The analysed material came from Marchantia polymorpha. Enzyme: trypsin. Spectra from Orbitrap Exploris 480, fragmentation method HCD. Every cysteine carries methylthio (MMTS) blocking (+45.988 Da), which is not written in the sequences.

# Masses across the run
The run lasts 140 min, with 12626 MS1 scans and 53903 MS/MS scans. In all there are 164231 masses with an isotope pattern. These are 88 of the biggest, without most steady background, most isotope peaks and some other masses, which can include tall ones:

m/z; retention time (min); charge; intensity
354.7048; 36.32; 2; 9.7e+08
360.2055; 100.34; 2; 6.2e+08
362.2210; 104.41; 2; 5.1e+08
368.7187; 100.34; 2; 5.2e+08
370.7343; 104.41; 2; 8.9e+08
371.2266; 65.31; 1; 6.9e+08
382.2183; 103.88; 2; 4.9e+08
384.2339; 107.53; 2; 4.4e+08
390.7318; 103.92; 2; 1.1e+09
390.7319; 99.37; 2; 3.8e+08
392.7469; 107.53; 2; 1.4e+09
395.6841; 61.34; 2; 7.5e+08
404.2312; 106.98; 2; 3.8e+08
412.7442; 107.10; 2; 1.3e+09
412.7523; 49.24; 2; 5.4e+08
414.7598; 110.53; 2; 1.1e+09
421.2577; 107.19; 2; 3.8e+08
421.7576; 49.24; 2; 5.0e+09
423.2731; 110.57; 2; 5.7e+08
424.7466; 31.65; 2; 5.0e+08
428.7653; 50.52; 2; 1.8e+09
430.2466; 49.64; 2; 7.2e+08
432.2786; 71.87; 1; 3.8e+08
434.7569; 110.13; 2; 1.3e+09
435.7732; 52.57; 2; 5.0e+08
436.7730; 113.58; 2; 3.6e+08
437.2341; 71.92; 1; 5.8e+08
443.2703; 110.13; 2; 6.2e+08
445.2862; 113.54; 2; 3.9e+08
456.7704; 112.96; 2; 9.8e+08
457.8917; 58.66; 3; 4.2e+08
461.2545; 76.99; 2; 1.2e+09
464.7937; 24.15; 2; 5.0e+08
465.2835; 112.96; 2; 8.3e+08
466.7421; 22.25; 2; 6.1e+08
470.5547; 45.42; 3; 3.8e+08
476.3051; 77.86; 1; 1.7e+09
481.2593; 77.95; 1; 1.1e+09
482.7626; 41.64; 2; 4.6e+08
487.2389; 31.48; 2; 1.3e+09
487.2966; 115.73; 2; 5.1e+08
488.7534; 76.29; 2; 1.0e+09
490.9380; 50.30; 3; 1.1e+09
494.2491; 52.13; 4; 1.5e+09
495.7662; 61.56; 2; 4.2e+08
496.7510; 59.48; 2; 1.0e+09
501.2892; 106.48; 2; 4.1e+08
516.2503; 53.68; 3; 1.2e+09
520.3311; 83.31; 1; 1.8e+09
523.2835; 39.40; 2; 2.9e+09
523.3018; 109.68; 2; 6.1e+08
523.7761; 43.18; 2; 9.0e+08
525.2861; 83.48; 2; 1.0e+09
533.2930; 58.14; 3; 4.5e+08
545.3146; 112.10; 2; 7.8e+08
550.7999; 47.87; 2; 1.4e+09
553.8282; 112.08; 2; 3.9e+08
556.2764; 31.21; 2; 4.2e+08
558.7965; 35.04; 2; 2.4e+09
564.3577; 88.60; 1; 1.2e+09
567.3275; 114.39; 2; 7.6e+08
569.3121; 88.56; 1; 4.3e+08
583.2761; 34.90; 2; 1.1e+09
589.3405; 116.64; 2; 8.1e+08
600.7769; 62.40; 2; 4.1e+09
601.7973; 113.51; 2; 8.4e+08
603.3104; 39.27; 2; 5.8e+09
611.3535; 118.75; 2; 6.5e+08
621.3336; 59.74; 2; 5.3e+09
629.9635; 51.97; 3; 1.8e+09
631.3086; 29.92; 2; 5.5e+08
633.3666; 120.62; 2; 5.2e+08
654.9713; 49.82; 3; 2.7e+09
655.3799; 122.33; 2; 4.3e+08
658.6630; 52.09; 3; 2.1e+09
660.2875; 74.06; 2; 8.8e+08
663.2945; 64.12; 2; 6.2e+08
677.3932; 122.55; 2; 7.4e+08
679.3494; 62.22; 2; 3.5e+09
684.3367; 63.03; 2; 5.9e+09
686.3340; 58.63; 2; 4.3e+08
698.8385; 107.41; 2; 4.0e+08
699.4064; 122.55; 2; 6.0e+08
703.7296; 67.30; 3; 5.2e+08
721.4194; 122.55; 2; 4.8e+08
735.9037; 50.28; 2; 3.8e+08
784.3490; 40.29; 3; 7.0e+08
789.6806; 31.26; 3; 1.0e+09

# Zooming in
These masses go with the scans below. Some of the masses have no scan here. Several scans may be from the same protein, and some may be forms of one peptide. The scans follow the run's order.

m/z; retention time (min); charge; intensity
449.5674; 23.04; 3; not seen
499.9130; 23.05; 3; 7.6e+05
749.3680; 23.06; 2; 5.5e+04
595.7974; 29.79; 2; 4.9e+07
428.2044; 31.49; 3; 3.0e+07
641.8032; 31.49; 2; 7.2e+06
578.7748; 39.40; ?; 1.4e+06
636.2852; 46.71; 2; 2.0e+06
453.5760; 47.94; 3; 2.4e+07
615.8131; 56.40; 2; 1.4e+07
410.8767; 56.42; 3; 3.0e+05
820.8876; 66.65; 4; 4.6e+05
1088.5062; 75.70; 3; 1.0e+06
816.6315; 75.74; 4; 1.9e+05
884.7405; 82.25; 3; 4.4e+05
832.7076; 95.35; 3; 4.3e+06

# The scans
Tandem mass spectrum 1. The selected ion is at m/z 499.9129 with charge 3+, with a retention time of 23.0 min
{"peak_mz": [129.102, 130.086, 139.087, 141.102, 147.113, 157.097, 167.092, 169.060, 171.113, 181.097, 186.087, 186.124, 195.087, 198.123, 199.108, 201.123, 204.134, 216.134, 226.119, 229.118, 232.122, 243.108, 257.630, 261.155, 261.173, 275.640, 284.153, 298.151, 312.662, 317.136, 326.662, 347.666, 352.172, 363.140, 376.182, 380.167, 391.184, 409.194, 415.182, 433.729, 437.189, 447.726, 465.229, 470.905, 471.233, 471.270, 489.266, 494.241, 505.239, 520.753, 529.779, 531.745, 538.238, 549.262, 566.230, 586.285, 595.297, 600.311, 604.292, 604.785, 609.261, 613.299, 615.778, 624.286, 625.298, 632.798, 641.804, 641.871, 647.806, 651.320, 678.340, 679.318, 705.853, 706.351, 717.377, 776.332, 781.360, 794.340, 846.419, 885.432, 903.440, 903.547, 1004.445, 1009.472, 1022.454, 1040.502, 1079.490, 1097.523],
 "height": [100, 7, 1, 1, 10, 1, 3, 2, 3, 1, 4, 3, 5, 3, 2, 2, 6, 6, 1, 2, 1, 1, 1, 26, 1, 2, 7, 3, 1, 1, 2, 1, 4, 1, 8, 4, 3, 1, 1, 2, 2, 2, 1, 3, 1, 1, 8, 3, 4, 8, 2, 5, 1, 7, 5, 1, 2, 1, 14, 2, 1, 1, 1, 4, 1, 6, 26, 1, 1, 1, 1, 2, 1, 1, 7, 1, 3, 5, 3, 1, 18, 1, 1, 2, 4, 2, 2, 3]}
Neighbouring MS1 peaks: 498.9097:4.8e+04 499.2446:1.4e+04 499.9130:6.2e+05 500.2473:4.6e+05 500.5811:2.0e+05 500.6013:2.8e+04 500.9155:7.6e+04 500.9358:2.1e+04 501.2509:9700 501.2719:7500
Candidate: SKGQGHGEIDLDGGK (0.99)
Protein: RRM domain-containing protein (AXG93_203s1170, A0A176VK52)
What each peak is: 129.102 y1-H2O, 130.086 y1-NH3, 147.113 y1, 167.092 int. GH-CO, 186.087 int. GQ, 186.124 y2-H2O, 195.087 int. GH, 198.123 b2-H2O, 199.108 b2-NH3, 201.123 int. ID-CO, 204.134 y2, 216.134 b2, 229.118 int. ID, 243.108 int. GQG, 261.155 y3, 298.151 b6++, 326.662 b7++, 376.182 y4, 380.167 int. GQGH, 391.184 b8++, 415.182 int. GEID, 447.726 b9++, 470.905 y14+++, 489.266 y5, 494.241 precursor-NH3+++, 505.239 b10++, 520.753 y10++, 549.262 y11++, 586.285 y6-H2O, 595.297 b6, 604.292 y6, 604.785 y12-NH3++, 613.299 y12++, 632.798 y13-H2O++, 641.804 y13++, 647.806 b13++, 705.853 y14++, 706.351 y14++ M+1, 717.377 y7, 781.360 b8, 846.419 y8, 885.432 y9-H2O, 903.440 y9, 1009.472 b10, 1040.502 y10, 1097.523 y11

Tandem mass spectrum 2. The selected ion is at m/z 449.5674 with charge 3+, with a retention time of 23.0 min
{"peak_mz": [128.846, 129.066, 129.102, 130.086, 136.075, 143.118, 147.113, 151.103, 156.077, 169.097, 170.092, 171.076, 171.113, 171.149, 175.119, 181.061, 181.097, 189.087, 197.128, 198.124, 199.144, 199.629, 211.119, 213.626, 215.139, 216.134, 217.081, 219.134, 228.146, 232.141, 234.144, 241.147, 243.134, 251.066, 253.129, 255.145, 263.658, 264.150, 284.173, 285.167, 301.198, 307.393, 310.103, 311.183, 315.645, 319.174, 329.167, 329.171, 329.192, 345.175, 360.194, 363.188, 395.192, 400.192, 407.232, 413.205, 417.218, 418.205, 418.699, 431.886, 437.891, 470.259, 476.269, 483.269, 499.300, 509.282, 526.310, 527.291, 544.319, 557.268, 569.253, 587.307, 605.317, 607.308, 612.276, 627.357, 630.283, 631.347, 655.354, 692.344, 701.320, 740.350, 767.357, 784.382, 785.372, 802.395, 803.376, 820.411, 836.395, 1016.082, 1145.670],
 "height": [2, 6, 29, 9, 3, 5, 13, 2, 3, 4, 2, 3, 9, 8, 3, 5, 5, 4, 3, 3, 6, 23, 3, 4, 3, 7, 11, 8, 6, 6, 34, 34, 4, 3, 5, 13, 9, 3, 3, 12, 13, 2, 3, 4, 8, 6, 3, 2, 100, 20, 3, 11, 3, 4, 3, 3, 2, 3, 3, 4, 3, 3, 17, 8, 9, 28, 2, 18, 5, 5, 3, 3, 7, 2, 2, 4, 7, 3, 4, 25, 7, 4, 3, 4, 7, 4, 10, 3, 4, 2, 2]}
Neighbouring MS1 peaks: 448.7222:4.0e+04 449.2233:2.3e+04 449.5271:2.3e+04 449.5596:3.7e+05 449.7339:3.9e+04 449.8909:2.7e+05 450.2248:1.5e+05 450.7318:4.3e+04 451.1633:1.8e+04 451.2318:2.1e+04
Candidate: RATPTQSEIESK (0.99)
Protein: RRM domain-containing protein (AXG93_203s1170, A0A176VK52)
What each peak is: 129.102 y1-H2O, 130.086 y1-NH3, 147.113 y1, 189.087 int. SE-CO, 211.119 b2-NH3, 213.626 b4++, 215.139 int. EI-CO, 216.134 y2-H2O, 217.081 int. SE, 228.146 b2, 234.144 y2, 243.134 int. EI, 255.145 b5-H2O++, 264.150 b5++, 301.198 a3, 311.183 b3-H2O, 319.174 b6-H2O++, 329.192 b3, 345.175 y3-H2O, 363.188 y3, 476.269 y4, 499.300 a5, 509.282 b5-H2O, 527.291 b5, 587.307 y5-H2O, 605.317 y5, 627.357 a6, 655.354 b6, 692.344 y6, 802.395 y7-H2O, 803.376 y7-NH3, 820.411 y7

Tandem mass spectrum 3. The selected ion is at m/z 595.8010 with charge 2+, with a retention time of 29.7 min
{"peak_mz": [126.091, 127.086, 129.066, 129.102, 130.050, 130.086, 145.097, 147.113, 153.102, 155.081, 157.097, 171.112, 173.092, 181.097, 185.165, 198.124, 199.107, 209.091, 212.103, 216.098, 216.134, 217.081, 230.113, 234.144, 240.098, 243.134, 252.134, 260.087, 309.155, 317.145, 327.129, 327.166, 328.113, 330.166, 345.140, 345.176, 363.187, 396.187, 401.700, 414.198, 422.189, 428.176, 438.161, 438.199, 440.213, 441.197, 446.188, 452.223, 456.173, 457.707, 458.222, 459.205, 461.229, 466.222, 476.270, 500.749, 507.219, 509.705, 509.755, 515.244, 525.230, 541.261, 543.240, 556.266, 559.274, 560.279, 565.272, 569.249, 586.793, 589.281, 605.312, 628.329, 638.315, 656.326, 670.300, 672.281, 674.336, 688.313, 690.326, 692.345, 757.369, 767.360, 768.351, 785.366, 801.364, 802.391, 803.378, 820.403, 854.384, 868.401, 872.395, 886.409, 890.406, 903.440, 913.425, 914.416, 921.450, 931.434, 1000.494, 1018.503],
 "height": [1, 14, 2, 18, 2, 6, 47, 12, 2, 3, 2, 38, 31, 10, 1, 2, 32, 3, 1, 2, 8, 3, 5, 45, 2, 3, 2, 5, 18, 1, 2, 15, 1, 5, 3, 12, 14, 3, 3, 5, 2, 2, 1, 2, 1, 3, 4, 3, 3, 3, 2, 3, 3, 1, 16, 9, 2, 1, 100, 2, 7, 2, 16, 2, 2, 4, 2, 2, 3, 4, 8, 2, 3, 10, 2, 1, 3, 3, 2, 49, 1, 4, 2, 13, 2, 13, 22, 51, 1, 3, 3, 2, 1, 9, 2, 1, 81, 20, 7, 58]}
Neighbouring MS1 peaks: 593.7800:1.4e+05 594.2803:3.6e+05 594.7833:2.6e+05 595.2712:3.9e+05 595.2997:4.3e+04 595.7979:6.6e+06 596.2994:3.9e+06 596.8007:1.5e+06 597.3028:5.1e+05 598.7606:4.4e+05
Compared with scan 2, this peptide measures about 156.09 Da lighter. Shared peaks include that scan's y1, y2, y3, y4, y5, y6 and y7.
Candidate: ATPTQSEIESK (0.90)
Protein: RRM domain-containing protein (AXG93_203s1170, A0A176VK52)
What each peak is: 129.102 y1-H2O, 130.086 y1-NH3, 145.097 a2, 147.113 y1, 155.081 b2-H2O, 171.112 int. TP-CO, 173.092 b2, 181.097 int. TP-H2O, 199.107 int. TP, 212.103 int. TQ-H2O, 216.098 int. QS, 216.134 y2-H2O, 217.081 int. SE, 230.113 int. TQ, 234.144 y2, 243.134 int. EI, 252.134 b3-H2O, 309.155 int. PTQ-H2O, 317.145 int. TQS, 327.129 int. QSE-H2O, 327.166 int. PTQ, 330.166 int. SEI, 345.140 int. QSE, 345.176 y3-H2O, 363.187 y3, 401.700 y7-H2O++, 414.198 int. PTQS, 446.188 int. TQSE, 452.223 y8-H2O++, 458.222 int. QSEI, 459.205 int. SEIE, 461.229 y8++, 476.270 y4, 500.749 y9-H2O++, 509.755 y9++, 543.240 int. PTQSE, 560.279 y10++, 586.793 precursor-H2O++, 605.312 y5, 656.326 int. PTQSEI, 674.336 y6-H2O, 692.345 y6, 802.391 y7-H2O, 803.378 y7-NH3, 820.403 y7, 903.440 y8-H2O, 921.450 y8, 1000.494 y9-H2O, 1018.503 y9

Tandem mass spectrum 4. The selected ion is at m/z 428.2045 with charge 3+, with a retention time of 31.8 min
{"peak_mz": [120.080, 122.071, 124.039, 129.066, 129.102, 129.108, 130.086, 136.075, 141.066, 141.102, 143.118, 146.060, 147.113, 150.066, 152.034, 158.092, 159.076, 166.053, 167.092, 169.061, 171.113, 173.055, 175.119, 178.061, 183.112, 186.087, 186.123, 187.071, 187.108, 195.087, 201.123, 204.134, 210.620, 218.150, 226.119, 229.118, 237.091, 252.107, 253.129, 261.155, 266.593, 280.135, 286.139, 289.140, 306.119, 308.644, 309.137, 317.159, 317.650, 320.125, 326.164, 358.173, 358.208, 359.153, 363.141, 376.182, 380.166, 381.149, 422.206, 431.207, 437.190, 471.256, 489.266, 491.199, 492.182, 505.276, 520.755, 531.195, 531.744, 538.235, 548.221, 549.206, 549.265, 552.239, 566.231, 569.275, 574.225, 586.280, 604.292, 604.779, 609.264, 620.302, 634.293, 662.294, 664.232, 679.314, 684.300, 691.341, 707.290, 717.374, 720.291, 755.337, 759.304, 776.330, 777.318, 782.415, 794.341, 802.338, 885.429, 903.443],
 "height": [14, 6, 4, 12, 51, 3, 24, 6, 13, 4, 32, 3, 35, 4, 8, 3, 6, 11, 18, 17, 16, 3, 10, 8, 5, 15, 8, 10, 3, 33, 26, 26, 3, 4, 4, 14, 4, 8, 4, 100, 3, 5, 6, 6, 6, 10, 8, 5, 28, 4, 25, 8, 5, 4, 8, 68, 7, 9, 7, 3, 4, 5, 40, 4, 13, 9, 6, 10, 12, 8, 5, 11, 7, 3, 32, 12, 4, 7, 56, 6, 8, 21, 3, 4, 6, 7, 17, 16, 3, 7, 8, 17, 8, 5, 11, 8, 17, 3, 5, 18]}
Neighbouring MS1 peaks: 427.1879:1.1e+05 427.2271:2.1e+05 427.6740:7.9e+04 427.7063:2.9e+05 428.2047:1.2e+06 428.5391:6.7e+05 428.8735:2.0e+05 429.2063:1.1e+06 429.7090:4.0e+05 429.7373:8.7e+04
Against scan 1, the neutral mass is about 215.13 Da lighter. Shared peaks include that scan's y3, y4, y5, y6, y7, y9, y10++ and y11++. Moved by the same mass: scan 1's b6 to 380.166 (b4 here), b8 to 566.231 (b6 here), b10 to 794.341 (b8 here).
Candidate: GQGHGEIDLDGGK (0.99)
Protein: RRM domain-containing protein (AXG93_203s1170, A0A176VK52)
What each peak is: 129.102 y1-H2O, 130.086 y1-NH3, 147.113 y1, 158.092 a2, 159.076 int. GE-CO, 167.092 int. GH-CO, 169.061 b2-NH3, 173.055 int. DG, 186.087 b2, 186.123 y2-H2O, 187.071 int. GE, 187.108 y2-NH3, 195.087 int. GH, 201.123 int. ID-CO, 204.134 y2, 229.118 int. ID, 252.107 int. GHG, 261.155 y3, 286.139 int. LDG, 358.173 y4-H2O, 359.153 y4-NH3, 363.141 b4-NH3, 376.182 y4, 380.166 b4, 381.149 int. GHGE, 422.206 precursor-H2O+++, 437.190 b5, 471.256 y5-H2O, 489.266 y5, 520.755 y10++, 538.235 a6, 548.221 b6-H2O, 549.206 b6-NH3, 549.265 y11++, 566.231 b6, 586.280 y6-H2O, 604.292 y6, 604.779 y12-NH3++, 662.294 b7-NH3, 679.314 b7, 717.374 y7, 776.330 b8-H2O, 777.318 b8-NH3, 794.341 b8, 885.429 y9-H2O, 903.443 y9

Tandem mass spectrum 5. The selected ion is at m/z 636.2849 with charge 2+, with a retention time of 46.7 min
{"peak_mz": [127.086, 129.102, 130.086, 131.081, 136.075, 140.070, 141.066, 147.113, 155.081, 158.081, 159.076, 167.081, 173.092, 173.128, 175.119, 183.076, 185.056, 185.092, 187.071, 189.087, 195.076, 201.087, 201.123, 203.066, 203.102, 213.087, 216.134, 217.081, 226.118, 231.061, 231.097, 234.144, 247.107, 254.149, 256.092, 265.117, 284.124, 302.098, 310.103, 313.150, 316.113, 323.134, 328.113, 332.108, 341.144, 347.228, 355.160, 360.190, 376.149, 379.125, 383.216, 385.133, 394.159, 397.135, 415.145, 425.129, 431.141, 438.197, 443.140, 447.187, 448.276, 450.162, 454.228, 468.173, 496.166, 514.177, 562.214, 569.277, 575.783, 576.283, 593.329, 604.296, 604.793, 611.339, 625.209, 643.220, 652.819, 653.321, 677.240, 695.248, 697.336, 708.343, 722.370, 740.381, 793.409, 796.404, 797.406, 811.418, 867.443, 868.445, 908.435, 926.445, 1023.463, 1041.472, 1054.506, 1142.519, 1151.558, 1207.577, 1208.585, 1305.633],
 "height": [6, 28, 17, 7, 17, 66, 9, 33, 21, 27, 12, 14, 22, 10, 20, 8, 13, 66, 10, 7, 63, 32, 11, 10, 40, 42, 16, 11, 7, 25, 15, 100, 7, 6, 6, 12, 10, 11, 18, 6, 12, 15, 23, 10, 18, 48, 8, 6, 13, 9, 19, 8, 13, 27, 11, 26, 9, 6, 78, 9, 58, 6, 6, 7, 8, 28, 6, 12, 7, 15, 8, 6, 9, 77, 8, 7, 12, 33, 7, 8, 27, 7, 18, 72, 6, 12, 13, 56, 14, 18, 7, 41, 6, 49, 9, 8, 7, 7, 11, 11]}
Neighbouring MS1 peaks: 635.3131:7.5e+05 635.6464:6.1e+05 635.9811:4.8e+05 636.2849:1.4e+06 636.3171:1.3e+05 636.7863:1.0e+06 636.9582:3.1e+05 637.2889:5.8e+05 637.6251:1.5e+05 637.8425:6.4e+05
Candidate: ETDDAEYTLSK (0.99)
Protein: RRM domain-containing protein (AXG93_203s1170, A0A176VK52)
What each peak is: 129.102 y1-H2O, 130.086 y1-NH3, 136.075 imm(Y), 147.113 y1, 159.076 int. DA-CO, 173.092 int. AE-CO, 173.128 int. LS-CO, 183.076 int. AE-H2O, 187.071 int. DA, 189.087 int. TD-CO, 201.087 int. AE, 201.123 int. LS, 203.066 int. DD-CO, 203.102 a2, 213.087 b2-H2O, 216.134 y2-H2O, 217.081 int. TD, 231.061 int. DD, 231.097 b2, 234.144 y2, 247.107 int. YT-H2O, 265.117 int. YT, 302.098 int. DDA, 316.113 int. DAE, 328.113 b3-H2O, 332.108 int. TDD, 347.228 y3, 376.149 int. EYT-H2O, 394.159 int. EYT, 431.141 int. DDAE, 443.140 b4-H2O, 448.276 y4, 514.177 b5-H2O, 593.329 y5-H2O, 611.339 y5, 643.220 b6-H2O, 722.370 y6-H2O, 740.381 y6, 793.409 y7-H2O, 811.418 y7, 908.435 y8-H2O, 926.445 y8, 1023.463 y9-H2O, 1041.472 y9, 1142.519 y10

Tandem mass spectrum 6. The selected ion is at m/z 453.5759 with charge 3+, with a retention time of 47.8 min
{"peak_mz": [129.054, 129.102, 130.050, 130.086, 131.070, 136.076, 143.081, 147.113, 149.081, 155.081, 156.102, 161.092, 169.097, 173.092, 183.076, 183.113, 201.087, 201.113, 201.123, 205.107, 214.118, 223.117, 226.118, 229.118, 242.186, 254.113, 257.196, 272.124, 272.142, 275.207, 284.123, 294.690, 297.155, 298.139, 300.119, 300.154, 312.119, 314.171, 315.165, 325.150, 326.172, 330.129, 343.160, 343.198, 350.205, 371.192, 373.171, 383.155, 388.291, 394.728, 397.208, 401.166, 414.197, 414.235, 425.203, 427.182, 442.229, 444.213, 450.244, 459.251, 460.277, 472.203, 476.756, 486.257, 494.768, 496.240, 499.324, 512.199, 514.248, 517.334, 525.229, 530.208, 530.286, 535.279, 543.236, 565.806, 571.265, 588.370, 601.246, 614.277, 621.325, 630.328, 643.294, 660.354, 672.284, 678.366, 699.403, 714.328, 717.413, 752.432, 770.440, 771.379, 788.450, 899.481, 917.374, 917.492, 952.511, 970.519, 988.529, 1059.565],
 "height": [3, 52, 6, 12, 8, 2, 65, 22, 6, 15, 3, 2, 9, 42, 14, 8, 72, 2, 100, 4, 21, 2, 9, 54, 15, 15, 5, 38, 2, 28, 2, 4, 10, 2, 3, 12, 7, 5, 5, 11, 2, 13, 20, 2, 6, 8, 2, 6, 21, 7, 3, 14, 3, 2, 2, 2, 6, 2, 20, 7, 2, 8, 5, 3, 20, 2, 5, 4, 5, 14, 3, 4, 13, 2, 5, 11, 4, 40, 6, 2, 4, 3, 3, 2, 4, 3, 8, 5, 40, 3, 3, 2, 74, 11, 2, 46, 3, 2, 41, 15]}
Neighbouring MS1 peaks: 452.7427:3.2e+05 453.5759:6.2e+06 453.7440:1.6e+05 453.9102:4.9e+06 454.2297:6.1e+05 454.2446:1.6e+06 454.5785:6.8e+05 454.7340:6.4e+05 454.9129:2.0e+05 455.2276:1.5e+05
Candidate: VEAAAEAEAELKK (0.99)
Protein: RRM domain-containing protein (AXG93_203s1170, A0A176VK52)
What each peak is: 129.102 y1-H2O, 130.086 y1-NH3, 143.081 int. AA, 147.113 y1, 173.092 int. EA-CO, 183.076 int. EA-H2O, 201.087 int. EA, 201.123 a2, 214.118 int. AAA, 229.118 b2, 242.186 int. LK, 254.113 int. EAA-H2O, 257.196 y2-H2O, 272.124 int. EAA, 275.207 y2, 294.690 y5++, 300.154 b3, 312.119 int. EAE-H2O, 314.171 int. AEL, 330.129 int. EAE, 343.160 int. EAAA, 343.198 a4, 350.205 y6-H2O++, 371.192 b4, 388.291 y3, 394.728 y7++, 401.166 int. AEAE, 414.235 a5, 442.229 b5, 450.244 y8-H2O++, 459.251 y8++, 486.257 y9-NH3++, 494.768 y9++, 499.324 y4-H2O, 517.334 y4, 530.286 y10++, 565.806 y11++, 588.370 y5, 621.325 y12-H2O++, 630.328 y12++, 699.403 y6-H2O, 717.413 y6, 770.440 y7-H2O, 788.450 y7, 899.481 y8-H2O, 917.492 y8, 970.519 y9-H2O, 988.529 y9, 1059.565 y10

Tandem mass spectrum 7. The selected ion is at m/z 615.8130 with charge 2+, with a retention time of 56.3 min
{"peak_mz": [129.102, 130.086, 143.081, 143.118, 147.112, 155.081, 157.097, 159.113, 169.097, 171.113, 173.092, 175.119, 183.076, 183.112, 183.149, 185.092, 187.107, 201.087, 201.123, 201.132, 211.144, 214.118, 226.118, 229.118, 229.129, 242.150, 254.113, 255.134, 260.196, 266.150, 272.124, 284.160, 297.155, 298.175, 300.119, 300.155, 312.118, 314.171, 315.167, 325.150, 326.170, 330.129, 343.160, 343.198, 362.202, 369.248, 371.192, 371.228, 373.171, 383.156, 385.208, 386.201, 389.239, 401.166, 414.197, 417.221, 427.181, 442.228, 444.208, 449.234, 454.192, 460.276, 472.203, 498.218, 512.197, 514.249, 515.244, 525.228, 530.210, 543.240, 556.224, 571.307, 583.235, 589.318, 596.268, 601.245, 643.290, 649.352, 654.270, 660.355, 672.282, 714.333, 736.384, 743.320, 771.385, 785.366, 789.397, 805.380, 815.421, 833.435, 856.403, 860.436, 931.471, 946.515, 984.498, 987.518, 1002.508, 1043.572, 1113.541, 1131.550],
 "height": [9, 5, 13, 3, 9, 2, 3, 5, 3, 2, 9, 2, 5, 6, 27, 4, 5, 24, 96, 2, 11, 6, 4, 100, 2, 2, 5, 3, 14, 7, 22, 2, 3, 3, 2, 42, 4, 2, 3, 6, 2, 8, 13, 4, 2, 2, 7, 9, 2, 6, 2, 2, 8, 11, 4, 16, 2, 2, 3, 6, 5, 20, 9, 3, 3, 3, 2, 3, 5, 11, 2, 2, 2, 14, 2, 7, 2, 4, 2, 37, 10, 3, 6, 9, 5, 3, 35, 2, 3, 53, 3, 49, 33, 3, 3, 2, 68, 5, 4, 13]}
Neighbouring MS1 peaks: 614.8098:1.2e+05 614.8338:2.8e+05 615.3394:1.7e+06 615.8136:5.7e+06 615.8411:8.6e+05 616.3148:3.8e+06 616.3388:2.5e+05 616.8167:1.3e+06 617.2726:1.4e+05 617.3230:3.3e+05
Compared with scan 6, this peptide measures about 128.09 Da lighter. Shared peaks include that scan's b2, b3, b4, b5 and y1. Shifted by that mass: scan 6's y3 to 260.196 (y2 here), y4 to 389.239 (y3 here), y5 to 460.276 (y4 here), y6 to 589.318 (y5 here), y7 to 660.355 (y6 here).
Candidate: VEAAAEAEAELK (0.99)
Protein: RRM domain-containing protein (AXG93_203s1170, A0A176VK52)
What each peak is: 129.102 y1-H2O, 130.086 y1-NH3, 143.081 int. AA, 147.112 y1, 173.092 int. EA-CO, 183.076 int. EA-H2O, 201.087 int. EA, 201.123 a2, 214.118 int. AAA, 229.118 b2, 254.113 int. EAA-H2O, 260.196 y2, 272.124 int. EAA, 300.155 b3, 312.118 int. EAE-H2O, 314.171 int. AEL, 330.129 int. EAE, 343.160 int. EAAA, 343.198 a4, 371.192 b4, 371.228 y3-H2O, 386.201 y7-H2O++, 389.239 y3, 401.166 int. AEAE, 442.228 b5, 460.276 y4, 571.307 y5-H2O, 589.318 y5, 660.355 y6, 771.385 y7-H2O, 789.397 y7, 860.436 y8, 931.471 y9, 984.498 y10-H2O, 1002.508 y10, 1113.541 y11-H2O, 1131.550 y11
Likely interfering peptide: VSPLPSSISTGGK (2+, m/z 615.34): 187.107 b2, 284.160 b3, 362.202 y4, 449.234 y5, 649.352 y7, 736.384 y8, 833.435 y9, 946.515 y10, 1043.572 y11

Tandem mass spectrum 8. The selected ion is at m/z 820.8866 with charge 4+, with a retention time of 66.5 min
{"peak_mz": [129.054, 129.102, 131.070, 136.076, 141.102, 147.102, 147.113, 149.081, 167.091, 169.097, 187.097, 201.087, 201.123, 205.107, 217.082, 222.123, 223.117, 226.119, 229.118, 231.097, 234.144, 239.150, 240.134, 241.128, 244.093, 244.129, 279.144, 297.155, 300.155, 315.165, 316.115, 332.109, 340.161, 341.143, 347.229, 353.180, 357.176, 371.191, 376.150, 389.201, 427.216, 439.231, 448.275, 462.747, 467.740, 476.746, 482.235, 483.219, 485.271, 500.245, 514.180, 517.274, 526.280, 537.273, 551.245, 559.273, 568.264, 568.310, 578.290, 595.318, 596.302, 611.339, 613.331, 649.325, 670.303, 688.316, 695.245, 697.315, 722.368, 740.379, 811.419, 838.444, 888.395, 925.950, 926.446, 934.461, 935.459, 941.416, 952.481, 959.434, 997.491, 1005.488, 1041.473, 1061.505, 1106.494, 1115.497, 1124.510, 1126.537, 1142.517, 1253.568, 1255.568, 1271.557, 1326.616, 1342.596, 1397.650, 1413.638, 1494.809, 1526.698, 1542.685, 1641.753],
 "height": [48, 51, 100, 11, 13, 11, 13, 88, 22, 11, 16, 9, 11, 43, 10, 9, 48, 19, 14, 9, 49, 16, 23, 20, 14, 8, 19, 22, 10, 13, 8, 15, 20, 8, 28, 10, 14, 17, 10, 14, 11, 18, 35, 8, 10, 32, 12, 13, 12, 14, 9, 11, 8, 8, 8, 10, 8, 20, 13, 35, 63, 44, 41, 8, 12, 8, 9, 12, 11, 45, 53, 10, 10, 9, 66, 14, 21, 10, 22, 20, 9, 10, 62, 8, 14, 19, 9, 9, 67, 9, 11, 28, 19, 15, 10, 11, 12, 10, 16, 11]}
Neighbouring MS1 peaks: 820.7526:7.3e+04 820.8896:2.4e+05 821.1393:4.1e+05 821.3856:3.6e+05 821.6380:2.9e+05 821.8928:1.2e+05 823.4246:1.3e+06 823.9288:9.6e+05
Against scan 5, the neutral mass is about 2008.96 Da heavier. Recurring here: that scan's y3, y4, y5, y6, y7, y8, y9 and y10.
Candidate: QKQDIPAGNVEESDKVEAAETDDAEYTLSK (0.99)
Protein: RRM domain-containing protein (AXG93_203s1170, A0A176VK52)
What each peak is: 129.102 y1-H2O, 136.076 imm(Y), 141.102 int. PA-CO, 147.113 y1, 169.097 int. PA, 201.087 int. EA, 201.123 int. LS, 217.082 int. ES, 226.119 int. PAG, 229.118 int. DI, 231.097 int. ET, 234.144 y2, 239.150 b2-H2O, 240.134 b2-NH3, 244.093 int. QD, 244.129 int. DK, 300.155 int. VEA, 316.115 int. DAE, 332.109 int. ESD, 340.161 int. PAGN, 347.229 y3, 357.176 int. QDI, 371.191 int. VEAA, 439.231 int. PAGNV, 448.275 y4, 467.740 b9-H2O++, 476.746 b9++, 482.235 b4-H2O, 483.219 b4-NH3, 485.271 int. KQDI, 500.245 b4, 517.274 b10-H2O++, 526.280 b10++, 595.318 b5-H2O, 596.302 b5-NH3, 611.339 y5, 613.331 b5, 722.368 y6-H2O, 740.379 y6, 811.419 y7, 838.444 b8, 925.950 b17-NH3++, 926.446 y8, 934.461 b17++, 935.459 b9-NH3, 952.481 b9, 1005.488 b19++, 1041.473 y9, 1061.505 b20-NH3++, 1106.494 y20-H2O++, 1115.497 y20++, 1124.510 y10-H2O, 1142.517 y10, 1271.557 y11, 1342.596 y12, 1413.638 y13, 1542.685 y14, 1641.753 y15

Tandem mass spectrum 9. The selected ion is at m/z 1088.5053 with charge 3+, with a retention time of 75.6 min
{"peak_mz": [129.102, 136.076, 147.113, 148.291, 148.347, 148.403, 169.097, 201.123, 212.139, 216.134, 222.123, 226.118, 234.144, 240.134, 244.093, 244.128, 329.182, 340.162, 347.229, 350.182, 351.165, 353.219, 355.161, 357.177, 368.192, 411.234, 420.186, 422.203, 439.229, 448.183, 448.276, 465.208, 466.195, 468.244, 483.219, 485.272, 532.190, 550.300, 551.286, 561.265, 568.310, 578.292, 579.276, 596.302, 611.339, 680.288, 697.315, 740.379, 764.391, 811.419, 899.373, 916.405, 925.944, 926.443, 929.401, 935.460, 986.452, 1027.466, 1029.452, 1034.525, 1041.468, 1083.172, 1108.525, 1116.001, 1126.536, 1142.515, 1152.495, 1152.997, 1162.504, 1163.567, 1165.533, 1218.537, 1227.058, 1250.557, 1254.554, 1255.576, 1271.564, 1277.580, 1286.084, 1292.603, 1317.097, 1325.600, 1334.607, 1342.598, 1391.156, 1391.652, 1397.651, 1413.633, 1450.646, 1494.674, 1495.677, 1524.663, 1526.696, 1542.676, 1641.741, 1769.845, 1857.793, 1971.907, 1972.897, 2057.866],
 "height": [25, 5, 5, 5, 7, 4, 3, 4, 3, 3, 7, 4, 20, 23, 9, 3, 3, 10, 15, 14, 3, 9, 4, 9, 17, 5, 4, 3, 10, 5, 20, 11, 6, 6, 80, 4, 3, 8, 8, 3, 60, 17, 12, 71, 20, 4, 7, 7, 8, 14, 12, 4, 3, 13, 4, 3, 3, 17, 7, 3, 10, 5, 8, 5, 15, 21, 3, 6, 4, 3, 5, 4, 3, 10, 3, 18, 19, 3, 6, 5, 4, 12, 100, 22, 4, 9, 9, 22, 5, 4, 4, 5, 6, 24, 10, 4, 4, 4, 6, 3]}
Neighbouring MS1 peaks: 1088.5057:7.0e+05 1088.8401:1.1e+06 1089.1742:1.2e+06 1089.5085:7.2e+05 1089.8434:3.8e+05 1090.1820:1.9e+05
Compared with scan 8, the neutral mass is about 17.02 Da lighter. Recurring here: that scan's y8, y9, y10, y11, y12, y13, y14 and y15. Shifted by that mass, divided by the ion's charge: that scan's b4 to 483.219, b5 to 596.302, b9 to 935.460, b17++ to 925.944.
Candidate: (pyro)-QKQDIPAGNVEESDKVEAAETDDAEYTLSK (0.99)
Protein: RRM domain-containing protein (AXG93_203s1170, A0A176VK52)
What each peak is: 129.102 y1-H2O, 136.076 imm(Y), 147.113 y1, 169.097 int. PA, 201.123 int. LS, 212.139 a2, 216.134 y2-H2O, 222.123 b2-H2O, 226.118 int. PAG, 234.144 y2, 240.134 b2, 244.093 int. QD, 244.128 int. DK, 340.162 int. PAGN, 347.229 y3, 350.182 b3-H2O, 351.165 b3-NH3, 357.177 int. QDI, 368.192 b3, 439.229 int. PAGNV, 448.276 y4, 465.208 b4-H2O, 466.195 b4-NH3, 483.219 b4, 485.272 int. KQDI, 568.310 a5, 578.292 b5-H2O, 579.276 b5-NH3, 596.302 b5, 611.339 y5, 740.379 y6, 764.391 b7, 811.419 y7, 925.944 b17++, 926.443 y8, 935.460 b9, 986.452 y18++, 1034.525 b10, 1041.468 y9, 1142.515 y10, 1163.567 b11, 1218.537 b23-NH3++, 1227.058 b23++, 1250.557 y23++, 1271.564 y11, 1277.580 y24-NH3++, 1286.084 y24++, 1292.603 b12, 1334.607 y25++, 1342.598 y12, 1391.156 y26++, 1391.652 y26++ M+1, 1413.633 y13, 1494.674 b14, 1495.677 b14 M+1, 1524.663 y14-H2O, 1542.676 y14, 1641.741 y15, 1769.845 y16, 1971.907 y18, 1972.897 y18 M+1

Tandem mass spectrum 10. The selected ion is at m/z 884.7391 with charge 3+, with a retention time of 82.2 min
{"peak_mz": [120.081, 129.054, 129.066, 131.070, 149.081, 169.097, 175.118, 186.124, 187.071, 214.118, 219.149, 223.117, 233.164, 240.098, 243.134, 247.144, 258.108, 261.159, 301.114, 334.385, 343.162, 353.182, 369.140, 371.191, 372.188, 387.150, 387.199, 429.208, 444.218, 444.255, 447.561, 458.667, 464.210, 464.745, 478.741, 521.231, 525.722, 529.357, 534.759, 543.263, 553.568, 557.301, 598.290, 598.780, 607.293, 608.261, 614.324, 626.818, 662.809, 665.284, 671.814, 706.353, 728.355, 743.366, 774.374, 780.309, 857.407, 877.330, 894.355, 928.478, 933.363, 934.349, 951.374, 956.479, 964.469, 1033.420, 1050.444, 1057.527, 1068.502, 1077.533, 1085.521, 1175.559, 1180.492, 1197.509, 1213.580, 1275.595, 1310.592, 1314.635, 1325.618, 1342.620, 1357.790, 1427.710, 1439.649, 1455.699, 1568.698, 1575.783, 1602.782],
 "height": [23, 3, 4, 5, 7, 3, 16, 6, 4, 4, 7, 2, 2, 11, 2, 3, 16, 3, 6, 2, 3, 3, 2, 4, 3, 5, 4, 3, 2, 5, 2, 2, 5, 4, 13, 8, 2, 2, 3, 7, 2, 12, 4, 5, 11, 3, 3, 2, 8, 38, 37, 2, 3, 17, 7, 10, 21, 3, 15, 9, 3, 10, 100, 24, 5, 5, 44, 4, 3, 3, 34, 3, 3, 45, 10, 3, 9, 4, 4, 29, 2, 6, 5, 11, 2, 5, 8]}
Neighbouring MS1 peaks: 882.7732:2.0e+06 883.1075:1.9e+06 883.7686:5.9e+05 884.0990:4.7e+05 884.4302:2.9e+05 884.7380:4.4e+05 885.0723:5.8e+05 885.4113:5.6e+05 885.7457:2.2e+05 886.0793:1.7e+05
Candidate: RTEGLGENVEQELFVGNDGSGSSDR (0.99)
Protein: RRM domain-containing protein (AXG93_203s1170, A0A176VK52)
What each peak is: 120.081 imm(F), 175.118 y1, 186.124 int. NV-CO, 187.071 int. EG, 214.118 int. NV, 219.149 int. FV-CO, 233.164 int. LF-CO, 240.098 int. EQ-H2O, 243.134 int. EL, 247.144 int. FV, 258.108 int. EQ, 261.159 int. LF, 301.114 int. GEN, 343.162 int. ENV, 353.182 int. QEL-H2O, 369.140 int. EQE-H2O, 371.191 int. QEL, 372.188 b7++, 387.150 int. EQE, 387.199 b3, 429.208 b8++, 444.218 b4, 464.210 y4, 478.741 b9++, 521.231 y5, 525.722 y11++, 543.263 b10++, 557.301 b5, 598.290 b11-H2O++, 598.780 b11-NH3++, 607.293 b11++, 608.261 y6, 614.324 b6, 662.809 b12-H2O++, 665.284 y7, 671.814 b12++, 728.355 b13++, 743.366 b7, 780.309 y8, 857.407 b8, 877.330 y9-NH3, 894.355 y9, 928.478 a9, 933.363 y10-H2O, 934.349 y10-NH3, 951.374 y10, 956.479 b9, 1033.420 y11-NH3, 1050.444 y11, 1057.527 a10, 1068.502 b10-NH3, 1085.521 b10, 1180.492 y12-NH3, 1197.509 y12, 1213.580 b11, 1310.592 y13, 1342.620 b12, 1427.710 a13, 1439.649 y14, 1455.699 b13, 1602.782 b14

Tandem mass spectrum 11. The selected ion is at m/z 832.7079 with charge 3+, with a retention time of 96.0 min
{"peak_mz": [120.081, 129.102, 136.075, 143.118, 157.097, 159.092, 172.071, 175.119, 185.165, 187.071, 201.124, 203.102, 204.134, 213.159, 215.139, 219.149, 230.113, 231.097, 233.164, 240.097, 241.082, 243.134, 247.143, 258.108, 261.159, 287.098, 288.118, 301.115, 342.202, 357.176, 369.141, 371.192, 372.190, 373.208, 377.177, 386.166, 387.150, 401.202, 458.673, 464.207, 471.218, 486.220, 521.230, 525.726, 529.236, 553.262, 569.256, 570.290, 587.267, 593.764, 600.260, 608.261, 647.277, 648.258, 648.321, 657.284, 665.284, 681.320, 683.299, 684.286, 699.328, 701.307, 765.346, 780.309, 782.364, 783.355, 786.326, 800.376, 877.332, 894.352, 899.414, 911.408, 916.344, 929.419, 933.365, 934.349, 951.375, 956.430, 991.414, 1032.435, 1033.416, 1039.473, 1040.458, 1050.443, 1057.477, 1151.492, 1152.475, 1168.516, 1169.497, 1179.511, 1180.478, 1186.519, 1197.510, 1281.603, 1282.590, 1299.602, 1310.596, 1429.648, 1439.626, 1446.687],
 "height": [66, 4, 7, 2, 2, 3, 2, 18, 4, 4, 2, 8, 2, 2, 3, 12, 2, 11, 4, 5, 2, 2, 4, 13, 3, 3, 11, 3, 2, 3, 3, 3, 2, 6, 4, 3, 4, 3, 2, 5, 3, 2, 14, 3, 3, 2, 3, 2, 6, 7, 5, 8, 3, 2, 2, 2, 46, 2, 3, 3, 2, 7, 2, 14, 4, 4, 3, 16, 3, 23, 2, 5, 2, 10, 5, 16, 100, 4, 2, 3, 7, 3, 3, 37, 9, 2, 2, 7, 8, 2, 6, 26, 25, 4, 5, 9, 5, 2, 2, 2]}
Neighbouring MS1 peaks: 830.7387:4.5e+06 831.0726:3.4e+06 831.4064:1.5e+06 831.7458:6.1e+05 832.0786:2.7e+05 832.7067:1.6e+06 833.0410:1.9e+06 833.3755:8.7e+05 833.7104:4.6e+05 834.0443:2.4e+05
Against scan 10, the neutral mass is about 156.09 Da lighter. Shared peaks include that scan's y8, y9, y10, y11, y11++, y12, y13 and y14. Moved by the same mass: that scan's b4 to 288.118 (b3 here), b5 to 401.202 (b4 here), b7 to 587.267 (b6 here), b8 to 701.307 (b7 here), b9 to 800.376 (b8 here).
Candidate: TEGLGENVEQELFVGNDGSGSSDR (0.99)
Protein: RRM domain-containing protein (AXG93_203s1170, A0A176VK52)
What each peak is: 120.081 imm(F), 129.102 int. VG-CO, 157.097 int. VG, 172.071 int. GN, 175.119 y1, 187.071 int. EG, 203.102 a2, 215.139 int. EL-CO, 219.149 int. FV-CO, 230.113 int. EQ-CO, 231.097 b2, 233.164 int. LF-CO, 240.097 int. EQ-H2O, 243.134 int. EL, 247.143 int. FV, 258.108 int. EQ, 261.159 int. LF, 287.098 int. GND, 288.118 b3, 301.115 int. GEN, 357.176 int. VEQ, 369.141 int. EQE-H2O, 371.192 int. QEL, 373.208 a4, 377.177 y3, 386.166 int. VGND, 387.150 int. EQE, 401.202 b4, 464.207 y4, 471.218 int. NVEQ, 486.220 int. VEQE, 521.230 y5, 525.726 y11++, 569.256 b6-H2O, 587.267 b6, 608.261 y6, 647.277 y7-H2O, 648.258 y7-NH3, 665.284 y7, 683.299 b7-H2O, 684.286 b7-NH3, 701.307 b7, 780.309 y8, 782.364 b8-H2O, 783.355 b8-NH3, 800.376 b8, 877.332 y9-NH3, 894.352 y9, 911.408 b9-H2O, 929.419 b9, 933.365 y10-H2O, 934.349 y10-NH3, 951.375 y10, 1032.435 y11-H2O, 1033.416 y11-NH3, 1039.473 b10-H2O, 1040.458 b10-NH3, 1050.443 y11, 1057.477 b10, 1168.516 b11-H2O, 1169.497 b11-NH3, 1180.478 y12-NH3, 1186.519 b11, 1197.510 y12, 1281.603 b12-H2O, 1299.602 b12, 1310.596 y13, 1429.648 b13-NH3, 1439.626 y14

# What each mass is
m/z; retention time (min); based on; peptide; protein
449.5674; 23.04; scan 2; RATPTQSEIESK; RRM domain-containing protein (A0A176VK52)
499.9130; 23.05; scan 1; SKGQGHGEIDLDGGK; RRM domain-containing protein (A0A176VK52)
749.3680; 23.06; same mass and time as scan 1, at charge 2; SKGQGHGEIDLDGGK; RRM domain-containing protein (A0A176VK52)
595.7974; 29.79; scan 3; ATPTQSEIESK; RRM domain-containing protein (A0A176VK52)
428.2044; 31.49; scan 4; GQGHGEIDLDGGK; RRM domain-containing protein (A0A176VK52)
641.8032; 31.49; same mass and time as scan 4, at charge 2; GQGHGEIDLDGGK; RRM domain-containing protein (A0A176VK52)
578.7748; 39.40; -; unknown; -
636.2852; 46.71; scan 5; ETDDAEYTLSK; RRM domain-containing protein (A0A176VK52)
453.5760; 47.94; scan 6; VEAAAEAEAELKK; RRM domain-containing protein (A0A176VK52)
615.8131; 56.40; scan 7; VEAAAEAEAELK; RRM domain-containing protein (A0A176VK52)
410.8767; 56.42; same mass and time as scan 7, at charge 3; VEAAAEAEAELK; RRM domain-containing protein (A0A176VK52)
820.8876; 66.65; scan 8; QKQDIPAGNVEESDKVEAAETDDAEYTLSK; RRM domain-containing protein (A0A176VK52)
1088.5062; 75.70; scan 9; (pyro)-QKQDIPAGNVEESDKVEAAETDDAEYTLSK; RRM domain-containing protein (A0A176VK52)
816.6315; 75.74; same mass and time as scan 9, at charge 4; (pyro)-QKQDIPAGNVEESDKVEAAETDDAEYTLSK; RRM domain-containing protein (A0A176VK52)
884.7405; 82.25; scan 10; RTEGLGENVEQELFVGNDGSGSSDR; RRM domain-containing protein (A0A176VK52)
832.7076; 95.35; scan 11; TEGLGENVEQELFVGNDGSGSSDR; RRM domain-containing protein (A0A176VK52)

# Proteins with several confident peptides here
- Scans 1, 2, 3, 4, 5, 6, 7, 8, 9, 10 and 11: 10 peptides of RRM domain-containing protein (AXG93_203s1170, A0A176VK52). These scans cover residues 44-56, 75-86, 99-113, 134-158 and 161-190 of its 697 residues.